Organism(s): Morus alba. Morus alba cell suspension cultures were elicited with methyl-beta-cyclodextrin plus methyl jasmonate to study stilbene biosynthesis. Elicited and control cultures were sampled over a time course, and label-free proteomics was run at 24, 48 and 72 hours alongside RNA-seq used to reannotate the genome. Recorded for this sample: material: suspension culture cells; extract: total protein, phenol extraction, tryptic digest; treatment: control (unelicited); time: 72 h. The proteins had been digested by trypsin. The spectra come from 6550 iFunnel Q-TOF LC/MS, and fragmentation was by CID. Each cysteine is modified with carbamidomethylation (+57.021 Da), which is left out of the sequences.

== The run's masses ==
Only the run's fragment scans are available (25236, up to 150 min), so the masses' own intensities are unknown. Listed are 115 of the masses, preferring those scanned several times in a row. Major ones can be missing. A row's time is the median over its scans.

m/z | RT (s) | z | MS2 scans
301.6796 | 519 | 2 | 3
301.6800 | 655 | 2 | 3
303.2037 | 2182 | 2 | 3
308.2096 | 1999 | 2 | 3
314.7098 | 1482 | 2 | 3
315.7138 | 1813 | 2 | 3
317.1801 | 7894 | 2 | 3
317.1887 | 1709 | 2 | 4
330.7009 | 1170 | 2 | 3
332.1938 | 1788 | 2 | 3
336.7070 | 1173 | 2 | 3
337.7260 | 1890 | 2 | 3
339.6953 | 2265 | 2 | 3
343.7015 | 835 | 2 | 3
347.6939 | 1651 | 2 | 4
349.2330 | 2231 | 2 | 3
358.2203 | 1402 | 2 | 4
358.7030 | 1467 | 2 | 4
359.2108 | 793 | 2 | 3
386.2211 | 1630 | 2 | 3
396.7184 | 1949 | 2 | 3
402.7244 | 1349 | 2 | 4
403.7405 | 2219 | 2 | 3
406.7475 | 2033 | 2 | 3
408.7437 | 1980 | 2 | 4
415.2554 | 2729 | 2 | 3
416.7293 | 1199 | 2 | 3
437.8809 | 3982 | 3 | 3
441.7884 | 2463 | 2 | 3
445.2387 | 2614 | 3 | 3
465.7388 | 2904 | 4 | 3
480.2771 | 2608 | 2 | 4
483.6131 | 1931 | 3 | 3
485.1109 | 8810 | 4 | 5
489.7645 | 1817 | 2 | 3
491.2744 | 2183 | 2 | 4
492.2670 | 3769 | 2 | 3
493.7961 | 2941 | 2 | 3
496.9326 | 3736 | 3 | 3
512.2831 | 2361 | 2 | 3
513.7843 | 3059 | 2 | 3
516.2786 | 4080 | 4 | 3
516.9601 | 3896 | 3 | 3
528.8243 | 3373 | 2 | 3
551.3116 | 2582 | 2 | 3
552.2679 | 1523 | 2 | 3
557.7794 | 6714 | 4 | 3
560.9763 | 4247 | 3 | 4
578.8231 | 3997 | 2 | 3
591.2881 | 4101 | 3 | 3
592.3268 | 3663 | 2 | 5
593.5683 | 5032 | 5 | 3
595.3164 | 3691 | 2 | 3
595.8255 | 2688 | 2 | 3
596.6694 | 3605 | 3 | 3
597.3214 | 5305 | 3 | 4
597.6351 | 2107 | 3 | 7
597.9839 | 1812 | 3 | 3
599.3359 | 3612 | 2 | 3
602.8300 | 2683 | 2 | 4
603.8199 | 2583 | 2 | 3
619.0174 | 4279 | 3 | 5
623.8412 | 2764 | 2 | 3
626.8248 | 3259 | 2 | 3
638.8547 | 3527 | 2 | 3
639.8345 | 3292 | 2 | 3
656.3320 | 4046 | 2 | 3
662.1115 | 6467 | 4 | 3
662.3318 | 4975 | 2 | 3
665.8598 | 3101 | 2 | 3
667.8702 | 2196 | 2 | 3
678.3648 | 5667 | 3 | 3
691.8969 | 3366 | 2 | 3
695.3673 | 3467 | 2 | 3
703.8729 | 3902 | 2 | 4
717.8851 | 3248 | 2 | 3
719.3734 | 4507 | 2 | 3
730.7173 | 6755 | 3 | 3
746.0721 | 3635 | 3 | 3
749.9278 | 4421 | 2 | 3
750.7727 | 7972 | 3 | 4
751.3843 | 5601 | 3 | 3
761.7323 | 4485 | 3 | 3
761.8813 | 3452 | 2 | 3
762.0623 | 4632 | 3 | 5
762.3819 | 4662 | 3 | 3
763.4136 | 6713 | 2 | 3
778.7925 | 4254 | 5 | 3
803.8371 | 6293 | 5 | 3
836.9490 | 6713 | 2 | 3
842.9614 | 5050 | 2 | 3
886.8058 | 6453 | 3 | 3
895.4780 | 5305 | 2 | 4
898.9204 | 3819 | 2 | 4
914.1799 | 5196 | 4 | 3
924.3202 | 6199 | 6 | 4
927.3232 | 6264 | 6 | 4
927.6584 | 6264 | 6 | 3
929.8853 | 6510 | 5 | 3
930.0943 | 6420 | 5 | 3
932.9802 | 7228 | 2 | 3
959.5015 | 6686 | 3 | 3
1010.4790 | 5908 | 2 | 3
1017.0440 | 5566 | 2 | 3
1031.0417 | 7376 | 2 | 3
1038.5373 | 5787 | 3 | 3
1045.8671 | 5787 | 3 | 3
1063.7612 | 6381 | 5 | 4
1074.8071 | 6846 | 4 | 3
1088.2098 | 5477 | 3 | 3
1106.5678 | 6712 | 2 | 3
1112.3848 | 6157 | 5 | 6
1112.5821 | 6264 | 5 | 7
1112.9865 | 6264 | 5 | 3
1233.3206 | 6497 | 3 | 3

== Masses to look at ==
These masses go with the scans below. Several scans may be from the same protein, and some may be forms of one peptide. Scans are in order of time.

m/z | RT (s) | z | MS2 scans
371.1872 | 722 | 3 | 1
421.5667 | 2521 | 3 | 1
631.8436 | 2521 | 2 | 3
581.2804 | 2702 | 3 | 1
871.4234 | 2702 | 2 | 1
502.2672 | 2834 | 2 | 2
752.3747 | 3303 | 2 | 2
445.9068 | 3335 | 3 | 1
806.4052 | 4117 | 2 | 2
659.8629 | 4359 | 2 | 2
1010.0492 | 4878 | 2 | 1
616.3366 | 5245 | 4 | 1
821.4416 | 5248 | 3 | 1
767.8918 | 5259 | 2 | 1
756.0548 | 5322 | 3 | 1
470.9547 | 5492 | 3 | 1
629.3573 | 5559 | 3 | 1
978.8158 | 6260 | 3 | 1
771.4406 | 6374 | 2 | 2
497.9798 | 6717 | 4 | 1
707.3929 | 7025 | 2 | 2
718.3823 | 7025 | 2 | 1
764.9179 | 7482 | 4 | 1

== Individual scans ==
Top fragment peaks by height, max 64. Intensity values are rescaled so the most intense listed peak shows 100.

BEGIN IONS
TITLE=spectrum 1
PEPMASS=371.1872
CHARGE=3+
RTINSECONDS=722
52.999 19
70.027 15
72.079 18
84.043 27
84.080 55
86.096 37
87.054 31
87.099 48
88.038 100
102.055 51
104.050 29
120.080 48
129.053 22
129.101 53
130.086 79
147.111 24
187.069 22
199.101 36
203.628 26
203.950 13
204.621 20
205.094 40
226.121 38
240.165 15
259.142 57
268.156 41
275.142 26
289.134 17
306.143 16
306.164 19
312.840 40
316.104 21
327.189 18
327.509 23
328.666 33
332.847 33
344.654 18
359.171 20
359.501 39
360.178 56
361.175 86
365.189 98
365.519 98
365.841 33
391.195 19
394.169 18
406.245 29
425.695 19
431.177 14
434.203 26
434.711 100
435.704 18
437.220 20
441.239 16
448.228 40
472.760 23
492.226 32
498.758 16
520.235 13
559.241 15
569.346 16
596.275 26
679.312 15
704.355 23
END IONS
What each peak is: y1 = 147.111 | y3 = 406.245 | y3 2+ = 203.628 | y6 2+ = 361.175 | y7 2+ = 434.711 | y8 2+ = 498.758 | b3 = 391.195 | b5 2+ = 289.134 | y1-H2O = 129.101 | y1-NH3 = 130.086 | y4-H2O 2+ = 259.142 | b2-H2O = 226.121 | b5-H2O = 559.241 | b6-H2O 2+ = 344.654 | a1 = 88.038 | E-H2O immonium = 84.043 | K-NH3 immonium = 84.080 | E immonium = 102.055 | M immonium = 104.050 | F immonium = 120.080
Interpretation: DKFGEEMKK
Assignment confidence: firm

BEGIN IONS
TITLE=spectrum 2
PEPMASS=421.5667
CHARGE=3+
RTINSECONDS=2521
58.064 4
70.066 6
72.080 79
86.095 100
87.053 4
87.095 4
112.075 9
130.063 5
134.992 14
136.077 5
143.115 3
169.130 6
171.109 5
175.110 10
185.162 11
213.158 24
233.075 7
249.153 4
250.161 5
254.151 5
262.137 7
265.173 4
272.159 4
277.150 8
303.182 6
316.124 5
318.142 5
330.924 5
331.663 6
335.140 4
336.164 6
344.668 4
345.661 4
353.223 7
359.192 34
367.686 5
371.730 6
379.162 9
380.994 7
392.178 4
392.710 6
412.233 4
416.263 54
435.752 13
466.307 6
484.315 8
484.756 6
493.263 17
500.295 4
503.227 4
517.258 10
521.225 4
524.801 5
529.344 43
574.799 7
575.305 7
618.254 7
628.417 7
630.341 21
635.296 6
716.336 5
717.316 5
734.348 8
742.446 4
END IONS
What each peak is: y2 = 303.182 | y3 = 416.263 | y4 = 529.344 | y4 2+ = 265.173 | y5 = 628.417 | y6 = 742.446 | y6 2+ = 371.730 | b4 = 379.162 | b6 = 521.225 | b8 = 734.348 | b6-H2O = 503.227 | b7-NH3 = 618.254 | b8-H2O = 716.336 | b8-NH3 = 717.316 | VI internal = 213.158 | V immonium = 72.080 | L/I immonium = 86.095 | Y immonium = 136.077
Interpretation: AGSYAANVIIQR
Assignment confidence: firm

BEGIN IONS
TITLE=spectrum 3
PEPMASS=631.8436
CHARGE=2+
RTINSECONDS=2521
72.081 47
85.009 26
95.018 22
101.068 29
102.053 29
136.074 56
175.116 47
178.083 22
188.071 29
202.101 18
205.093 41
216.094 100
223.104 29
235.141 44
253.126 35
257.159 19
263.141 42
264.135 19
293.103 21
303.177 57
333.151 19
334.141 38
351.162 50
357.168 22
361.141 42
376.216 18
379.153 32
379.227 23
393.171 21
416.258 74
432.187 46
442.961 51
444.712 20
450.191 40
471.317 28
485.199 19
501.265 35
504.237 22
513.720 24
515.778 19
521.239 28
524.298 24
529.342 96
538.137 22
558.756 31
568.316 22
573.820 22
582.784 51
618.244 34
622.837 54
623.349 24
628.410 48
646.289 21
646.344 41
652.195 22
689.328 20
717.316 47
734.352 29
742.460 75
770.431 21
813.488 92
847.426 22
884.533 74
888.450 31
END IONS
The same neutral mass as scan 2, at another charge and at about the same time. The peaks in common include that scan's b4, b8, y2, y3, y4, y5 and y6.
What each peak is: y1 = 175.116 | y2 = 303.177 | y3 = 416.258 | y4 = 529.342 | y5 = 628.410 | y6 = 742.460 | y7 = 813.488 | y8 = 884.533 | y9 2+ = 524.298 | b3 = 216.094 | b4 = 379.153 | b5 = 450.191 | b6 = 521.239 | b8 = 734.352 | b9 = 847.426 | y9-NH3 2+ = 515.778 | b5-H2O = 432.187 | b7-NH3 = 618.244 | b8-NH3 = 717.316 | a4 = 351.162 | parent-H2O 2+ = 622.837 | V immonium = 72.081 | Y immonium = 136.074
Interpretation: AGSYAANVIIQR
Assignment confidence: firm

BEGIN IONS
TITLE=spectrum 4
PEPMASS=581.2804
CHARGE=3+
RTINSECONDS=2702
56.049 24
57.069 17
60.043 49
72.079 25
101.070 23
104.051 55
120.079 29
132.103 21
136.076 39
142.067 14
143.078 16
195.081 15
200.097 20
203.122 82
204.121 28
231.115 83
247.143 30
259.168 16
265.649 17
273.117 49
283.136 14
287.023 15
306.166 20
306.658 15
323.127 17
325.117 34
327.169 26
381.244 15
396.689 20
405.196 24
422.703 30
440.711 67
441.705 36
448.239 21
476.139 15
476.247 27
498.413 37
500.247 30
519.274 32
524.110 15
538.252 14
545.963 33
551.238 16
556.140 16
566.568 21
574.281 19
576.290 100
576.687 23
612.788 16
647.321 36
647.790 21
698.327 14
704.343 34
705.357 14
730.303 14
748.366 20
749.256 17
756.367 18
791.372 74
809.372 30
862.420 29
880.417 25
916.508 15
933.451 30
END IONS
What each peak is: y4 = 448.239 | y5 = 519.274 | y6 = 576.290 | y7 = 647.321 | y8 = 704.343 | y9 = 791.372 | y10 = 862.420 | y11 = 933.451 | y13 2+ = 612.788 | y16 2+ = 756.367 | b2 = 231.115 | b7 = 809.372 | b8 = 880.417 | y10-H2O 2+ = 422.703 | y15-NH3 2+ = 698.327 | b5-H2O = 500.247 | a2 = 203.122 | SGAG internal = 273.117 | S immonium = 60.043 | V immonium = 72.079 | Q immonium = 101.070 | M immonium = 104.051 | Y immonium = 136.076
Interpretation: MVVSTYQAASGAGAAAMR
Assignment confidence: good

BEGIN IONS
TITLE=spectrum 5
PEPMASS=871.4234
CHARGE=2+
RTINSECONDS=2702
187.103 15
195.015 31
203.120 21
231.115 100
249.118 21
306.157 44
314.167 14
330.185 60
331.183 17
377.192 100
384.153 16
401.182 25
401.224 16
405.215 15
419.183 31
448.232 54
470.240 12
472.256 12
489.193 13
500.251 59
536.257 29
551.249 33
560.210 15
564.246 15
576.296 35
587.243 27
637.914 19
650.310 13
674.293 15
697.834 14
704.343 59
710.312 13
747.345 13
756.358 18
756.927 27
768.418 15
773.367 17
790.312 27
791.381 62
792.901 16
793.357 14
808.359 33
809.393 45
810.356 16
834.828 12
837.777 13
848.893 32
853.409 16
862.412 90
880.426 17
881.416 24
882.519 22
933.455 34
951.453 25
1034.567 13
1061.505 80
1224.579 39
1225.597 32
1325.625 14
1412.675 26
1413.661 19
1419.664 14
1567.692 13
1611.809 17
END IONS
The same neutral mass as scan 4, in a different charge state and at about the same time. Recurring here: scan 4's b8, y4, y6, y8, y9, y10, y11 and y16 2+.
What each peak is: y2 = 306.157 | y3 = 377.192 | y4 = 448.232 | y6 = 576.296 | y8 = 704.343 | y9 = 791.381 | y10 = 862.412 | y11 = 933.455 | y12 = 1061.505 | y13 = 1224.579 | y14 = 1325.625 | y15 = 1412.675 | y16 2+ = 756.358 | b2 = 231.115 | b3 = 330.185 | b7 = 809.393 | b8 = 880.426 | b9 = 951.453 | y9-H2O = 773.367 | y15-H2O 2+ = 697.834 | b5-H2O = 500.251 | b16-NH3 = 1419.664 | a2 = 203.120
Interpretation: MVVSTYQAASGAGAAAMR
Assignment confidence: firm

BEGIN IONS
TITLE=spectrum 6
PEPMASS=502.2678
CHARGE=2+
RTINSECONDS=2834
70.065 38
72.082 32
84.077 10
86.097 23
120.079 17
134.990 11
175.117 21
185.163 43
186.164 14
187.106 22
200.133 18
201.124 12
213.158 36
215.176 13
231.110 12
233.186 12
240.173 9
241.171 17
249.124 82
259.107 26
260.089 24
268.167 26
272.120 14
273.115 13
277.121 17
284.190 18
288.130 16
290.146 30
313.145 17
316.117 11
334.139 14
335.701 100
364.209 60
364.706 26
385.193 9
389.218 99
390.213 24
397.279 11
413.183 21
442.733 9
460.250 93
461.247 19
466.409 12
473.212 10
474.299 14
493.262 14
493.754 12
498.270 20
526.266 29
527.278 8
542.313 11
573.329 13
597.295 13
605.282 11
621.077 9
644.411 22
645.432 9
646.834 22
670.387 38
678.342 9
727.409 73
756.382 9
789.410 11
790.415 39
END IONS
What each peak is: y1 = 175.117 | y2 = 290.146 | y3 = 389.218 | y4 = 460.250 | y5 = 573.329 | y6 = 670.387 | y6 2+ = 335.701 | y7 = 727.409 | y7 2+ = 364.209 | b2 = 277.121 | b3 = 334.139 | y2-NH3 = 273.115 | b2-H2O = 259.107 | b4-H2O = 413.183 | b5-H2O = 526.266 | b6-H2O = 597.295 | a2 = 249.124 | parent-H2O 2+ = 493.262 | parent-NH3 2+ = 493.754 | GPL internal = 268.167 | P immonium = 70.065 | V immonium = 72.082 | L/I immonium = 86.097 | F immonium = 120.079
Interpretation: EFGPLAVDR
Assignment confidence: firm

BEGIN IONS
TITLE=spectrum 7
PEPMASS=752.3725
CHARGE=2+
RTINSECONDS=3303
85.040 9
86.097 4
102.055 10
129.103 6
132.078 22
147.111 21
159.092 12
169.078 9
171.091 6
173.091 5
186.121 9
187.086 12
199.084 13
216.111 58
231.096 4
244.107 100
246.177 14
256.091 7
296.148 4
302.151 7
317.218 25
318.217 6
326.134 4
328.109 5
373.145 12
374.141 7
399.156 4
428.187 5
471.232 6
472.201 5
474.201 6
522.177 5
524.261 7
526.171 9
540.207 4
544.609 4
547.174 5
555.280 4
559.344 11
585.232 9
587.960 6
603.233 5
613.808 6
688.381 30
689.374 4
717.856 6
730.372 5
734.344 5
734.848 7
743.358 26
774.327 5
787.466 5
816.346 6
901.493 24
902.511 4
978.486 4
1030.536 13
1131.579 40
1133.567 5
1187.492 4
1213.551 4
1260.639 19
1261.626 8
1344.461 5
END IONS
What each peak is: y1 = 147.111 | y2 = 246.177 | y3 = 317.218 | y5 = 559.344 | y6 = 688.381 | y7 = 787.466 | y8 = 901.493 | y9 = 1030.536 | y10 = 1131.579 | y11 = 1260.639 | b2 = 244.107 | b3 = 373.145 | b4 = 474.201 | b5 = 603.233 | b7 = 816.346 | b10 = 1187.492 | y1-H2O = 129.103 | b5-H2O = 585.232 | a2 = 216.111 | parent-H2O 2+ = 743.358 | ET internal = 231.096 | ENVE internal = 472.201 | L/I immonium = 86.097 | E immonium = 102.055 | W immonium = 159.092
Interpretation: GWETENVEEIAVK
Assignment confidence: firm

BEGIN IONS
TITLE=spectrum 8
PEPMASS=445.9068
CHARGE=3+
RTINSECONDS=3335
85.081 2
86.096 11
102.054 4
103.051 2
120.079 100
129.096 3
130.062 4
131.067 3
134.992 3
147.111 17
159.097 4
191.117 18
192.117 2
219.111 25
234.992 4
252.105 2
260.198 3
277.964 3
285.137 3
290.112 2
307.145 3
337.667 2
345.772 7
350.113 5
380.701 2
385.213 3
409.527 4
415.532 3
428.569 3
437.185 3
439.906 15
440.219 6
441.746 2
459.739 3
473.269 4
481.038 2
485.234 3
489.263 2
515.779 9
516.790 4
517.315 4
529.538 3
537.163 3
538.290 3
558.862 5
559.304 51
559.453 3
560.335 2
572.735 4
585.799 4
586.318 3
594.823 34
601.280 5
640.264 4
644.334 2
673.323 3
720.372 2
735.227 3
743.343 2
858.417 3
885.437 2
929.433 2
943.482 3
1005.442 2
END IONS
What each peak is: y1 = 147.111 | y2 = 260.198 | y4 = 517.315 | y8 2+ = 515.779 | y9 2+ = 559.304 | y10 2+ = 594.823 | b2 = 219.111 | y10-NH3 2+ = 586.318 | b6-NH3 = 673.323 | a2 = 191.117 | parent-H2O 3+ = 439.906 | L/I immonium = 86.096 | E immonium = 102.054 | F immonium = 120.079
Interpretation: FASLRDEWALK
Assignment confidence: firm

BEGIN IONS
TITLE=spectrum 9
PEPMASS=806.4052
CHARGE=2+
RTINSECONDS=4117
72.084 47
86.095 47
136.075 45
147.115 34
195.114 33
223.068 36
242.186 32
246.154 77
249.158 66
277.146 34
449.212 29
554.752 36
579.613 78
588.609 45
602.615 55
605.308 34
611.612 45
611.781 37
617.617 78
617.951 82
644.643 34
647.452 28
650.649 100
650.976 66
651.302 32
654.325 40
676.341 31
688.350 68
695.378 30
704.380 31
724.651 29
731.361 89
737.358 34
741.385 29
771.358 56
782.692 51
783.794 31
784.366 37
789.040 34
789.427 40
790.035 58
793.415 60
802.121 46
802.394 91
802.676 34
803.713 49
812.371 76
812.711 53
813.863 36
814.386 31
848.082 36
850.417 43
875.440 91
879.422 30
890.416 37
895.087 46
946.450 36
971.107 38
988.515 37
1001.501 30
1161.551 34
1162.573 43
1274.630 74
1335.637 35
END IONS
What each peak is: y2 = 246.154 | y5 = 605.308 | y6 = 704.380 | y8 = 875.440 | y9 = 988.515 | y12 = 1335.637 | b6 = 737.358 | b8-H2O = 890.416 | a2 = 249.158 | V immonium = 72.084 | L/I immonium = 86.095 | Y immonium = 136.075
Interpretation: IYAEM[Oxidation]IGNVMIDAR
Assignment confidence: good

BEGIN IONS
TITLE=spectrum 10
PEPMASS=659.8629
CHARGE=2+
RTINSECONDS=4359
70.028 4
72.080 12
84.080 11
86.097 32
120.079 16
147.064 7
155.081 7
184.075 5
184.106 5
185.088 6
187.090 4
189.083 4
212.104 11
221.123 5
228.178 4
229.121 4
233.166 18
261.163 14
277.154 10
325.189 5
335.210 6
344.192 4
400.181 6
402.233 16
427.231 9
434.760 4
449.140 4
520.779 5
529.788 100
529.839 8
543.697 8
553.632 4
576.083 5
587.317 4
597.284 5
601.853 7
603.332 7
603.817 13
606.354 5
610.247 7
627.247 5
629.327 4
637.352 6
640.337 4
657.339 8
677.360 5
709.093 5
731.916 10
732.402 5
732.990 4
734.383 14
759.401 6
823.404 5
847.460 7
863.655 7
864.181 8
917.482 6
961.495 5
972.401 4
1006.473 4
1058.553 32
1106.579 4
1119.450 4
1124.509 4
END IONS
What each peak is: y4 = 402.233 | y6 = 587.317 | y7 = 734.383 | y8 = 847.460 | y9 = 961.495 | y10 = 1058.553 | y10 2+ = 529.788 | b2 = 261.163 | b6 = 732.402 | b8 = 917.482 | y10-H2O 2+ = 520.779 | a2 = 233.166 | K-NH3 immonium = 84.080 | L/I immonium = 86.097 | F immonium = 120.079
Interpretation: LFPNLFGQPSAK
Assignment confidence: firm

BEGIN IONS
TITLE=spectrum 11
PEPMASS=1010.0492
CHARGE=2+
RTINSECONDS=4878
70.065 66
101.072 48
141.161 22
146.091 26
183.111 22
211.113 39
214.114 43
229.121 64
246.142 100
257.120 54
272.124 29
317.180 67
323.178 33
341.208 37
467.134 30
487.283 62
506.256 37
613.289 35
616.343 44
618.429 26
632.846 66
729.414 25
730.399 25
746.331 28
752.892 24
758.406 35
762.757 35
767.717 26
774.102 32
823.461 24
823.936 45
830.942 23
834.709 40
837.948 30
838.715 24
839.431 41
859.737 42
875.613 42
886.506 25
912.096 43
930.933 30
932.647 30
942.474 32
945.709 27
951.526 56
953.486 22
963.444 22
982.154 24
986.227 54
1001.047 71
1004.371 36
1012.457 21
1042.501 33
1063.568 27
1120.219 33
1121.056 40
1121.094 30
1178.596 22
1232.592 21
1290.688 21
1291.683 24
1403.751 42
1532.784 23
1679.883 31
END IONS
What each peak is: y2 = 246.142 | y3 = 317.180 | y5 = 487.283 | y7 = 729.414 | b7 = 613.289 | b10 = 963.444 | b13 = 1290.688 | b14 = 1403.751 | b15 = 1532.784 | b16 2+ = 823.461 | b19 2+ = 951.526 | y2-NH3 = 229.121 | y14-H2O 2+ = 730.399 | y16-H2O 2+ = 830.942 | b4-H2O = 323.178 | b15-NH3 2+ = 758.406 | parent-H2O 2+ = 1001.047 | GAQ internal = 257.120 | PSS internal = 272.124 | P immonium = 70.065 | b13 iso1 = 1291.683
Interpretation: VGPSSNAVNHTLLLELGAQV
Assignment confidence: good

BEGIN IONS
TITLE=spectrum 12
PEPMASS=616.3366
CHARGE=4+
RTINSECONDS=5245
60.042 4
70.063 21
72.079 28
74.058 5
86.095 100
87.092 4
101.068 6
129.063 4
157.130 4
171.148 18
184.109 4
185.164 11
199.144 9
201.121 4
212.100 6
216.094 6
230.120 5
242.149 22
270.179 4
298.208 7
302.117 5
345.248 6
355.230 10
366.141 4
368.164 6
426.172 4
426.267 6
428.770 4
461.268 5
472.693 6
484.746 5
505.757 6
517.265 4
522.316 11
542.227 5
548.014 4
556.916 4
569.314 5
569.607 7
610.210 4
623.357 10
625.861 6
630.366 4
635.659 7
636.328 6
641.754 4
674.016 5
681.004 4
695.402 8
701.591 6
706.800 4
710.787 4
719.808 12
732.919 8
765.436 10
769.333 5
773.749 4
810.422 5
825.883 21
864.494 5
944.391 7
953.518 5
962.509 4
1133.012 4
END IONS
What each peak is: y4 = 522.316 | y5 = 623.357 | y7 = 765.436 | y8 = 864.494 | y10 2+ = 569.314 | y11 2+ = 625.861 | y13 2+ = 732.919 | b3 = 242.149 | b4 = 355.230 | b5 = 426.267 | P immonium = 70.063 | V immonium = 72.079 | L/I immonium = 86.095
Interpretation: GALIANPNCSTIICLVAATPLHR
Assignment confidence: good

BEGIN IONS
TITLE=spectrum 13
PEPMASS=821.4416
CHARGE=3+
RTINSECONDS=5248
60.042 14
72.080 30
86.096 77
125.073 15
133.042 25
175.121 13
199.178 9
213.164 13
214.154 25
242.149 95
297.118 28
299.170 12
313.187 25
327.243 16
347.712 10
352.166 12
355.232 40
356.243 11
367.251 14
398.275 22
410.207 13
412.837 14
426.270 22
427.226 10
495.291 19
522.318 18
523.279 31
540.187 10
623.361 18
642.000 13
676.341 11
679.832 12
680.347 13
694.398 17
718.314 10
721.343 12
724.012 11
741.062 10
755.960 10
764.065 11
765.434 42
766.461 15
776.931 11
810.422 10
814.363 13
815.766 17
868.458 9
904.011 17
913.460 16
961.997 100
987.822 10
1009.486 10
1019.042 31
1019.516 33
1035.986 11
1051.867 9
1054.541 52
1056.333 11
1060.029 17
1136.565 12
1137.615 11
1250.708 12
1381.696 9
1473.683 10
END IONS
Same neutral mass as scan 12, in a different charge state and at about the same time. Shared peaks include scan 12's b3, b4, b5, y4, y5 and y7.
What each peak is: y1 = 175.121 | y4 = 522.318 | y5 = 623.361 | y6 = 694.398 | y7 = 765.434 | y10 = 1137.615 | y11 = 1250.708 | y16 2+ = 913.460 | y17 2+ = 961.997 | y19 2+ = 1054.541 | b3 = 242.149 | b4 = 355.232 | b5 = 426.270 | b6-NH3 = 523.279 | a3 = 214.154 | a5 = 398.275 | parent-NH3 3+ = 815.766 | IAN internal = 299.170 | V immonium = 72.080 | L/I immonium = 86.096 | C(cam) immonium = 133.042
Interpretation: GALIANPNCSTIICLVAATPLHR
Assignment confidence: firm

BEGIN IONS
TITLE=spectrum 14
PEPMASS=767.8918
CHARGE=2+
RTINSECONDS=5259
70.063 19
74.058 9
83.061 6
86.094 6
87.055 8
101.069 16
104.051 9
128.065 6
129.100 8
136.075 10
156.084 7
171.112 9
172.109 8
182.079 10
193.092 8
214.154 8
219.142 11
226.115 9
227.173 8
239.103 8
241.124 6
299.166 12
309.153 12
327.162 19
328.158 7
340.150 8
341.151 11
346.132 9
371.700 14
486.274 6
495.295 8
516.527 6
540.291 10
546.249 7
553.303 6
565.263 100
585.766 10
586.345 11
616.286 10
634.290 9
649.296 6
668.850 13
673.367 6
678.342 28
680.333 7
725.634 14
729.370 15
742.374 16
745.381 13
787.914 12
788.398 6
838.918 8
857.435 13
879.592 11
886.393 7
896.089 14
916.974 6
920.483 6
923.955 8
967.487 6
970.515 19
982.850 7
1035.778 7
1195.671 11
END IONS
What each peak is: y1 = 182.079 | y2 = 239.103 | y3 = 340.150 | y6 = 565.263 | y7 = 678.342 | b2 = 171.112 | b3 = 299.166 | b5 = 616.286 | b6 = 729.370 | b7 = 857.435 | b8 = 970.515 | y8-H2O = 788.398 | PGAT internal = 327.162 | MLQI internal = 486.274 | P immonium = 70.063 | L/I immonium = 86.094 | Q immonium = 101.069 | M immonium = 104.051 | Y immonium = 136.075
Interpretation: VAQWMLQIPGATGY
Assignment confidence: firm

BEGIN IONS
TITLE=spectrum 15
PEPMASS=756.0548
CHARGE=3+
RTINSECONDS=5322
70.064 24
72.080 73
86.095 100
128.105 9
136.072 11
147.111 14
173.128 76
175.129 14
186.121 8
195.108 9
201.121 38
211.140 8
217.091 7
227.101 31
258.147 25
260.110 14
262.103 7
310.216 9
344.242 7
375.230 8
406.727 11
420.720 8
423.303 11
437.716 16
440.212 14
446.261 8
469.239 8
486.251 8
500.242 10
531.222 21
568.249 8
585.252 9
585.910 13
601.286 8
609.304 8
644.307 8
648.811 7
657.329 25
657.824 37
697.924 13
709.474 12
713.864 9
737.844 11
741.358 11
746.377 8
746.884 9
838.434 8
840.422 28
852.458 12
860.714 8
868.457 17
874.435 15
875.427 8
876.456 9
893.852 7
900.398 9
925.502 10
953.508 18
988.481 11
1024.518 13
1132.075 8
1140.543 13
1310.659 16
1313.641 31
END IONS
What each peak is: y1 = 147.111 | y4 = 446.261 | y8 = 874.435 | y8 2+ = 437.716 | y9 = 988.481 | y12 = 1313.641 | y12 2+ = 657.329 | y13 2+ = 713.864 | y16 2+ = 868.457 | b2 = 260.110 | b5 = 531.222 | b7 = 741.358 | b8 = 840.422 | b9 = 953.508 | y12-NH3 2+ = 648.811 | PE internal = 227.101 | PEVN internal = 440.212 | P immonium = 70.064 | V immonium = 72.080 | L/I immonium = 86.095 | y12 2+ iso1 = 657.824
Interpretation: MQDGVPLVIPEVNPEAMEGIK
Assignment confidence: good

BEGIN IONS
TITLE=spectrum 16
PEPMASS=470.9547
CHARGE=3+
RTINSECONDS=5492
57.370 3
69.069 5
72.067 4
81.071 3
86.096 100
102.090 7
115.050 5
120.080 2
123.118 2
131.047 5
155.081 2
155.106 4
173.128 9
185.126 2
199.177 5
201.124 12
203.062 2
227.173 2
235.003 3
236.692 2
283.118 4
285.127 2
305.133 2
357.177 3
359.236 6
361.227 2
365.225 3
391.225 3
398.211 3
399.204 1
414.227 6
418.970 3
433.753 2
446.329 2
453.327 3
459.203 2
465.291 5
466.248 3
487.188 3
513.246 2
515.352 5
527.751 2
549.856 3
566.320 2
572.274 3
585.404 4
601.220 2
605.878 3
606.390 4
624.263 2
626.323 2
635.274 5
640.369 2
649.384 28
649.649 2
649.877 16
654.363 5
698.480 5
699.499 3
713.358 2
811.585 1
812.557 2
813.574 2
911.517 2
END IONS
What each peak is: y3 = 359.236 | y5 = 585.404 | y6 = 698.480 | y7 = 811.585 | y10 2+ = 605.878 | y11 2+ = 649.384 | b2 = 201.124 | b6 = 713.358 | y11-H2O 2+ = 640.369 | a2 = 173.128 | LA internal = 185.126 | LL internal = 227.173 | DFHL internal = 513.246 | L/I immonium = 86.096 | F immonium = 120.080
Interpretation: ISDFHLLLLLAR
Assignment confidence: firm

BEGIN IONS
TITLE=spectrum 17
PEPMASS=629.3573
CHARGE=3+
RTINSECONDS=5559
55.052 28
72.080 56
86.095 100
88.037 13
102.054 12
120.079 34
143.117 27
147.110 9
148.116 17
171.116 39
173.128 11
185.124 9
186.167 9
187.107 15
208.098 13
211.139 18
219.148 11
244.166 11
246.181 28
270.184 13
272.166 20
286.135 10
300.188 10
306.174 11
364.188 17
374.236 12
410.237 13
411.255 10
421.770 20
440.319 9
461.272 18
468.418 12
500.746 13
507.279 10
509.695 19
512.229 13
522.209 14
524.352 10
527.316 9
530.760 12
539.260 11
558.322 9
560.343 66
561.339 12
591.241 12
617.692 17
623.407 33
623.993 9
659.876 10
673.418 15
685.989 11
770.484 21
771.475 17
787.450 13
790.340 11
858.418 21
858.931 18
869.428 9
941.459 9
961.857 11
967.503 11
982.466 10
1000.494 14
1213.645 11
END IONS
What each peak is: y2 = 246.181 | y3 = 374.236 | y4 = 461.272 | y5 = 560.343 | y6 = 673.418 | b4 = 411.255 | b5 = 524.352 | b6 = 623.407 | b7 = 770.484 | b11 = 1213.645 | y9-NH3 = 1000.494 | y9-NH3 2+ = 500.746 | V immonium = 72.080 | L/I immonium = 86.095 | F immonium = 120.079
Interpretation: IPISIVFVDDNIVSQVK
Assignment confidence: firm

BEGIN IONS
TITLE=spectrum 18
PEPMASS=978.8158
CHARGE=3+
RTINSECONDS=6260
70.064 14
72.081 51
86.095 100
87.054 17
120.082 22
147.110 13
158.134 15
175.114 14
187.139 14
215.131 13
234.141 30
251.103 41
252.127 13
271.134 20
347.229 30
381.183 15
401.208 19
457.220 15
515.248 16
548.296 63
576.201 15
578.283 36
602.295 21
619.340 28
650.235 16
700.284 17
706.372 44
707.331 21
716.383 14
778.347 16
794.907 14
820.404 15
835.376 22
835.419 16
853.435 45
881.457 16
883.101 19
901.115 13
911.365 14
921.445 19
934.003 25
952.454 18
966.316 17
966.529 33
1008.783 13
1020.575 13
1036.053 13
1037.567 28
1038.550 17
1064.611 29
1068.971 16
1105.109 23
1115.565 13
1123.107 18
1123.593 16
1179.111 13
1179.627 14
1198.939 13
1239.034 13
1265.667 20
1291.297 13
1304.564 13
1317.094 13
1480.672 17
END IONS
What each peak is: y1 = 147.110 | y2 = 234.141 | y3 = 347.229 | y6 = 548.296 | y7 = 619.340 | y8 = 706.372 | y9 = 853.435 | y10 = 966.529 | y11 = 1037.567 | y13 = 1265.667 | b2 = 251.103 | b5 = 578.283 | b6 = 707.331 | b7 = 820.404 | b8 = 921.445 | y9-H2O = 835.419 | V immonium = 72.081 | L/I immonium = 86.095 | N immonium = 87.054 | F immonium = 120.082
Interpretation: SYVVEELTEDSFNGVDIALFSAGGSISK
Assignment confidence: firm

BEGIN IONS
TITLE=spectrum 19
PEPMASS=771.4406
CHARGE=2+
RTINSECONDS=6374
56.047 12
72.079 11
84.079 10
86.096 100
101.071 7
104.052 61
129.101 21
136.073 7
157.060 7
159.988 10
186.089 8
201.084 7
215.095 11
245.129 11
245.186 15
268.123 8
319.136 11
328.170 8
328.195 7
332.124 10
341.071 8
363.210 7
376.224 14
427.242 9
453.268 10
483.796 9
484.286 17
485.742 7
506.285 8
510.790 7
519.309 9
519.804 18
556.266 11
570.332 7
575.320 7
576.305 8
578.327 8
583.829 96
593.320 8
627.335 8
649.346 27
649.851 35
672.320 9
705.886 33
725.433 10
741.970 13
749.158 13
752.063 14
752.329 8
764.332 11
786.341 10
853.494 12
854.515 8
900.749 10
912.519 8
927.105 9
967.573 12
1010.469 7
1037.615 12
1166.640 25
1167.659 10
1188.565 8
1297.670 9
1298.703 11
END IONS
What each peak is: y2 = 245.186 | y3 = 376.224 | y5 = 576.305 | b4 = 328.195 | b8 = 725.433 | b9 = 853.494 | b9 2+ = 427.242 | b10 2+ = 483.796 | b11 = 1037.615 | b11 2+ = 519.309 | b12 = 1166.640 | b12 2+ = 583.829 | b13 = 1297.670 | b13 2+ = 649.346 | b14 2+ = 705.886 | b11-NH3 2+ = 510.790 | b12-NH3 2+ = 575.320 | NA internal = 186.089 | V immonium = 72.079 | K-NH3 immonium = 84.079 | L/I immonium = 86.096 | Q immonium = 101.071 | M immonium = 104.052 | b13 2+ iso1 = 649.851
Interpretation: KGAALNAVQIAEMLL
Assignment confidence: firm

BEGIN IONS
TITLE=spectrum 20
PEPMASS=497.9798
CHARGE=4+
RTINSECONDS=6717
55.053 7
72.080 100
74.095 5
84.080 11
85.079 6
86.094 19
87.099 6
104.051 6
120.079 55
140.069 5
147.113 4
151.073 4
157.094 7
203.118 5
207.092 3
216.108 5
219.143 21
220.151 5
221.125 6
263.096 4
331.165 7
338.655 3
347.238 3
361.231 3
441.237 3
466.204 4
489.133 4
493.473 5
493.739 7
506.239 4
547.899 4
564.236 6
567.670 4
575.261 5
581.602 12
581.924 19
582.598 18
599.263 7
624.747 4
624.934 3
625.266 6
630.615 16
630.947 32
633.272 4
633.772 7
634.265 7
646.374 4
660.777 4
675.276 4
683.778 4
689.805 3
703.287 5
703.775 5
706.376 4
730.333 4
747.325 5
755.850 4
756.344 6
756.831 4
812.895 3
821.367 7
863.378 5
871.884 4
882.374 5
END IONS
What each peak is: none made
Interpretation: unidentified

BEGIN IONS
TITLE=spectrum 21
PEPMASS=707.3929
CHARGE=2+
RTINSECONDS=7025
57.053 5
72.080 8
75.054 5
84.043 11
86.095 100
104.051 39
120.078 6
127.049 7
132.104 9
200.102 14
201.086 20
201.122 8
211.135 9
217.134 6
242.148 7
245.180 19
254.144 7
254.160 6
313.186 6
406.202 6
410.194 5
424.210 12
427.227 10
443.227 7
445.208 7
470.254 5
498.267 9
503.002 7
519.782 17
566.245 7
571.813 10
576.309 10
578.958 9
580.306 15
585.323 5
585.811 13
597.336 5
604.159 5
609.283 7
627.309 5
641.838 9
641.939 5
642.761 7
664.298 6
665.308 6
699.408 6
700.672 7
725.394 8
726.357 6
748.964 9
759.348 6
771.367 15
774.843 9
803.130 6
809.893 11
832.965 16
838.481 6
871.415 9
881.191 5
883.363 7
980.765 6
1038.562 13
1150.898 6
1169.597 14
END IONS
Against scan 19, the neutral mass is about 128.10 Da lighter. The peaks in common include scan 19's y5. Shifted by that mass: scan 19's b4 to 200.102 (b3 here), b8 to 597.336 (b7 here), b9 to 725.394 (b8 here), b12 to 1038.562 (b11 here), b13 to 1169.597 (b12 here).
What each peak is: y1 = 132.104 | y5 = 576.309 | b3 = 200.102 | b4 = 313.186 | b5 = 427.227 | b6 = 498.267 | b7 = 597.336 | b8 = 725.394 | b9 = 838.481 | b11 = 1038.562 | b12 = 1169.597 | b7-NH3 = 580.306 | IAEM internal = 445.208 | V immonium = 72.080 | L/I immonium = 86.095 | M immonium = 104.051
Interpretation: GAALNAVQIAEMLL
Assignment confidence: firm

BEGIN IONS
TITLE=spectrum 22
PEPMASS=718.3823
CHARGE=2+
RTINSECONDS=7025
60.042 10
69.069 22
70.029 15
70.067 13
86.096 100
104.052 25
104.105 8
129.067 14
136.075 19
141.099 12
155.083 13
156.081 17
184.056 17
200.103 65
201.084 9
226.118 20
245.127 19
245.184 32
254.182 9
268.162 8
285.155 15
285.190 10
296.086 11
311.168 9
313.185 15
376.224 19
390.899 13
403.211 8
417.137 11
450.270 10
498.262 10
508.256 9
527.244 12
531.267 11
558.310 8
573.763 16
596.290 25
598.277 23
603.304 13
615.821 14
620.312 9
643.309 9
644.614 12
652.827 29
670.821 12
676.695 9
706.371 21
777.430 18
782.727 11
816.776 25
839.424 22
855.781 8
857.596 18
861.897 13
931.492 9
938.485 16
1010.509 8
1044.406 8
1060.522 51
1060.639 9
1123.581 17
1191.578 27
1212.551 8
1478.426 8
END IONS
Compared with scan 21, the neutral mass is about 21.98 Da heavier. Shared peaks include scan 21's b3, b4 and b6. Moved by the same mass: scan 21's b11 to 1060.522, b12 to 1191.578, y5 to 598.277.
What each peak is: y2 = 245.184 | y3 = 376.224 | y4 = 527.244 | y5 = 598.277 | y7 = 839.424 | y8 = 938.485 | y10 = 1123.581 | b2 = 129.067 | b3 = 200.103 | b4 = 313.185 | b6 = 498.262 | b11 = 1060.522 | b12 = 1191.578 | a4 = 285.190 | NAV internal = 285.155 | L/I immonium = 86.096 | M immonium = 104.052
Interpretation: GAALNAVQIAEMLL and a sodium ion in place of a proton (+21.982 Da), position not fixed by the fragments
Assignment confidence: good

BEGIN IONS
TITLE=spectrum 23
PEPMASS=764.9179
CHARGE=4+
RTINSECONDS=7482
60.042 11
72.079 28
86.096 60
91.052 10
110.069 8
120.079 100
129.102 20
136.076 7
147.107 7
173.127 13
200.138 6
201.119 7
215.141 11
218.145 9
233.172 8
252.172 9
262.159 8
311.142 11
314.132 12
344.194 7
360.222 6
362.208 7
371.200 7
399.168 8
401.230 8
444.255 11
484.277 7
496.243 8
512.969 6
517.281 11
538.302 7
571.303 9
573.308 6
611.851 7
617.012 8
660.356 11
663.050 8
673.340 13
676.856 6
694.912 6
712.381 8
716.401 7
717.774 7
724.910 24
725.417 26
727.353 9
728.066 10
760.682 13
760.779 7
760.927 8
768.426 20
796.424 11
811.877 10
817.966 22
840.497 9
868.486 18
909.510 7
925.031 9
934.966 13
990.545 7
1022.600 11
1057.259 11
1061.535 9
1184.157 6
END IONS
What each peak is: y4 = 360.222 | y8 = 796.424 | y9 = 909.510 | y10 = 1022.600 | y12 2+ = 611.851 | y14 2+ = 724.910 | y15 2+ = 768.426 | y16 2+ = 817.966 | y17 2+ = 868.486 | y18 2+ = 925.031 | y18 3+ = 617.012 | b2 = 200.138 | b5 = 673.340 | b9 = 1061.535 | y1-H2O = 129.102 | y14-NH3 2+ = 716.401 | y23-NH3 2+ = 1184.157 | SPE internal = 314.132 | FLT-H2O internal = 344.194 | FLT internal = 362.208 | V immonium = 72.079 | L/I immonium = 86.096 | H immonium = 110.069 | F immonium = 120.079 | Y immonium = 136.076 | y14 2+ iso1 = 725.417
Interpretation: AKYFYIAGFFLTVSPESILLVAEHAAAK
Assignment confidence: good

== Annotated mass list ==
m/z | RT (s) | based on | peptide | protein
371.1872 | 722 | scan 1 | DKFGEEMKK | Adenosine kinase (W9SI26)
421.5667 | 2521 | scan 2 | AGSYAANVIIQR | Adenosine kinase (W9SI26)
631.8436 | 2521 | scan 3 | AGSYAANVIIQR | Adenosine kinase (W9SI26)
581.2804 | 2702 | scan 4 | MVVSTYQAASGAGAAAMR | aspartate-semialdehyde dehydrogenase (W9R0S2)
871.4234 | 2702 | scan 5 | MVVSTYQAASGAGAAAMR | aspartate-semialdehyde dehydrogenase (W9R0S2)
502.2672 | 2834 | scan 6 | EFGPLAVDR | aspartate-semialdehyde dehydrogenase (W9R0S2)
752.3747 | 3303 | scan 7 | GWETENVEEIAVK | Adenosine kinase (W9SI26)
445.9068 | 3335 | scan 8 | FASLRDEWALK | PFP-BETA
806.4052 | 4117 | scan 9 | IYAEM[Oxidation]IGNVMIDAR | PFP-BETA
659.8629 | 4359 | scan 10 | LFPNLFGQPSAK | PFP-BETA
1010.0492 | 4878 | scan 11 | VGPSSNAVNHTLLLELGAQV | PFP-BETA
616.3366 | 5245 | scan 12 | GALIANPNCSTIICLVAATPLHR | aspartate-semialdehyde dehydrogenase (W9R0S2)
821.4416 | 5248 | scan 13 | GALIANPNCSTIICLVAATPLHR | aspartate-semialdehyde dehydrogenase (W9R0S2)
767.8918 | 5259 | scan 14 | VAQWMLQIPGATGY | Adenosine kinase (W9SI26)
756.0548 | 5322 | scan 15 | MQDGVPLVIPEVNPEAMEGIK | aspartate-semialdehyde dehydrogenase (W9R0S2)
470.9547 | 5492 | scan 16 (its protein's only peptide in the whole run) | ISDFHLLLLLAR | MPN domain-containing protein (W9SJC4) (rests on one peptide)
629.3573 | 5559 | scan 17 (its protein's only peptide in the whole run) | IPISIVFVDDNIVSQVK | Large ribosomal subunit protein uL3m (W9QM20) (rests on one peptide)
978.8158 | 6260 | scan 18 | SYVVEELTEDSFNGVDIALFSAGGSISK | aspartate-semialdehyde dehydrogenase (W9R0S2)
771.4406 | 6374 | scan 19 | KGAALNAVQIAEMLL | aspartate-semialdehyde dehydrogenase (W9R0S2)
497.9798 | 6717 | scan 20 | no label | -
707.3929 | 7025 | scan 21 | GAALNAVQIAEMLL | aspartate-semialdehyde dehydrogenase (W9R0S2)
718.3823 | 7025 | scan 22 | GAALNAVQIAEMLL + a sodium ion in place of a proton (+21.982 Da) (site open) | aspartate-semialdehyde dehydrogenase (W9R0S2)
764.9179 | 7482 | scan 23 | AKYFYIAGFFLTVSPESILLVAEHAAAK | Adenosine kinase (W9SI26)

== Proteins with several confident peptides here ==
- Scans 1, 2, 3, 7, 14 and 23: 5 peptides of Adenosine kinase (L484_013051, W9SI26, Morus notabilis). These scans cover residues 70-83, 90-98, 158-185, 231-243 and 318-329 of its 341 residues.
- Scans 4, 5, 6, 12, 13, 15, 18, 19, 21 and 22: 7 peptides of aspartate-semialdehyde dehydrogenase (L484_005522, W9R0S2, Morus notabilis). These scans cover residues 88-124, 137-157, 163-185, 192-209 and 362-376 of its 376 residues.
- Scans 8, 9, 10 and 11: 4 peptides of Pyrophosphate--fructose 6-phosphate 1-phosphotransferase subunit beta (PFP-BETA, W9RHD5, Morus notabilis). These scans cover residues 70-81, 247-260, 524-534 and 546-565 of its 565 residues.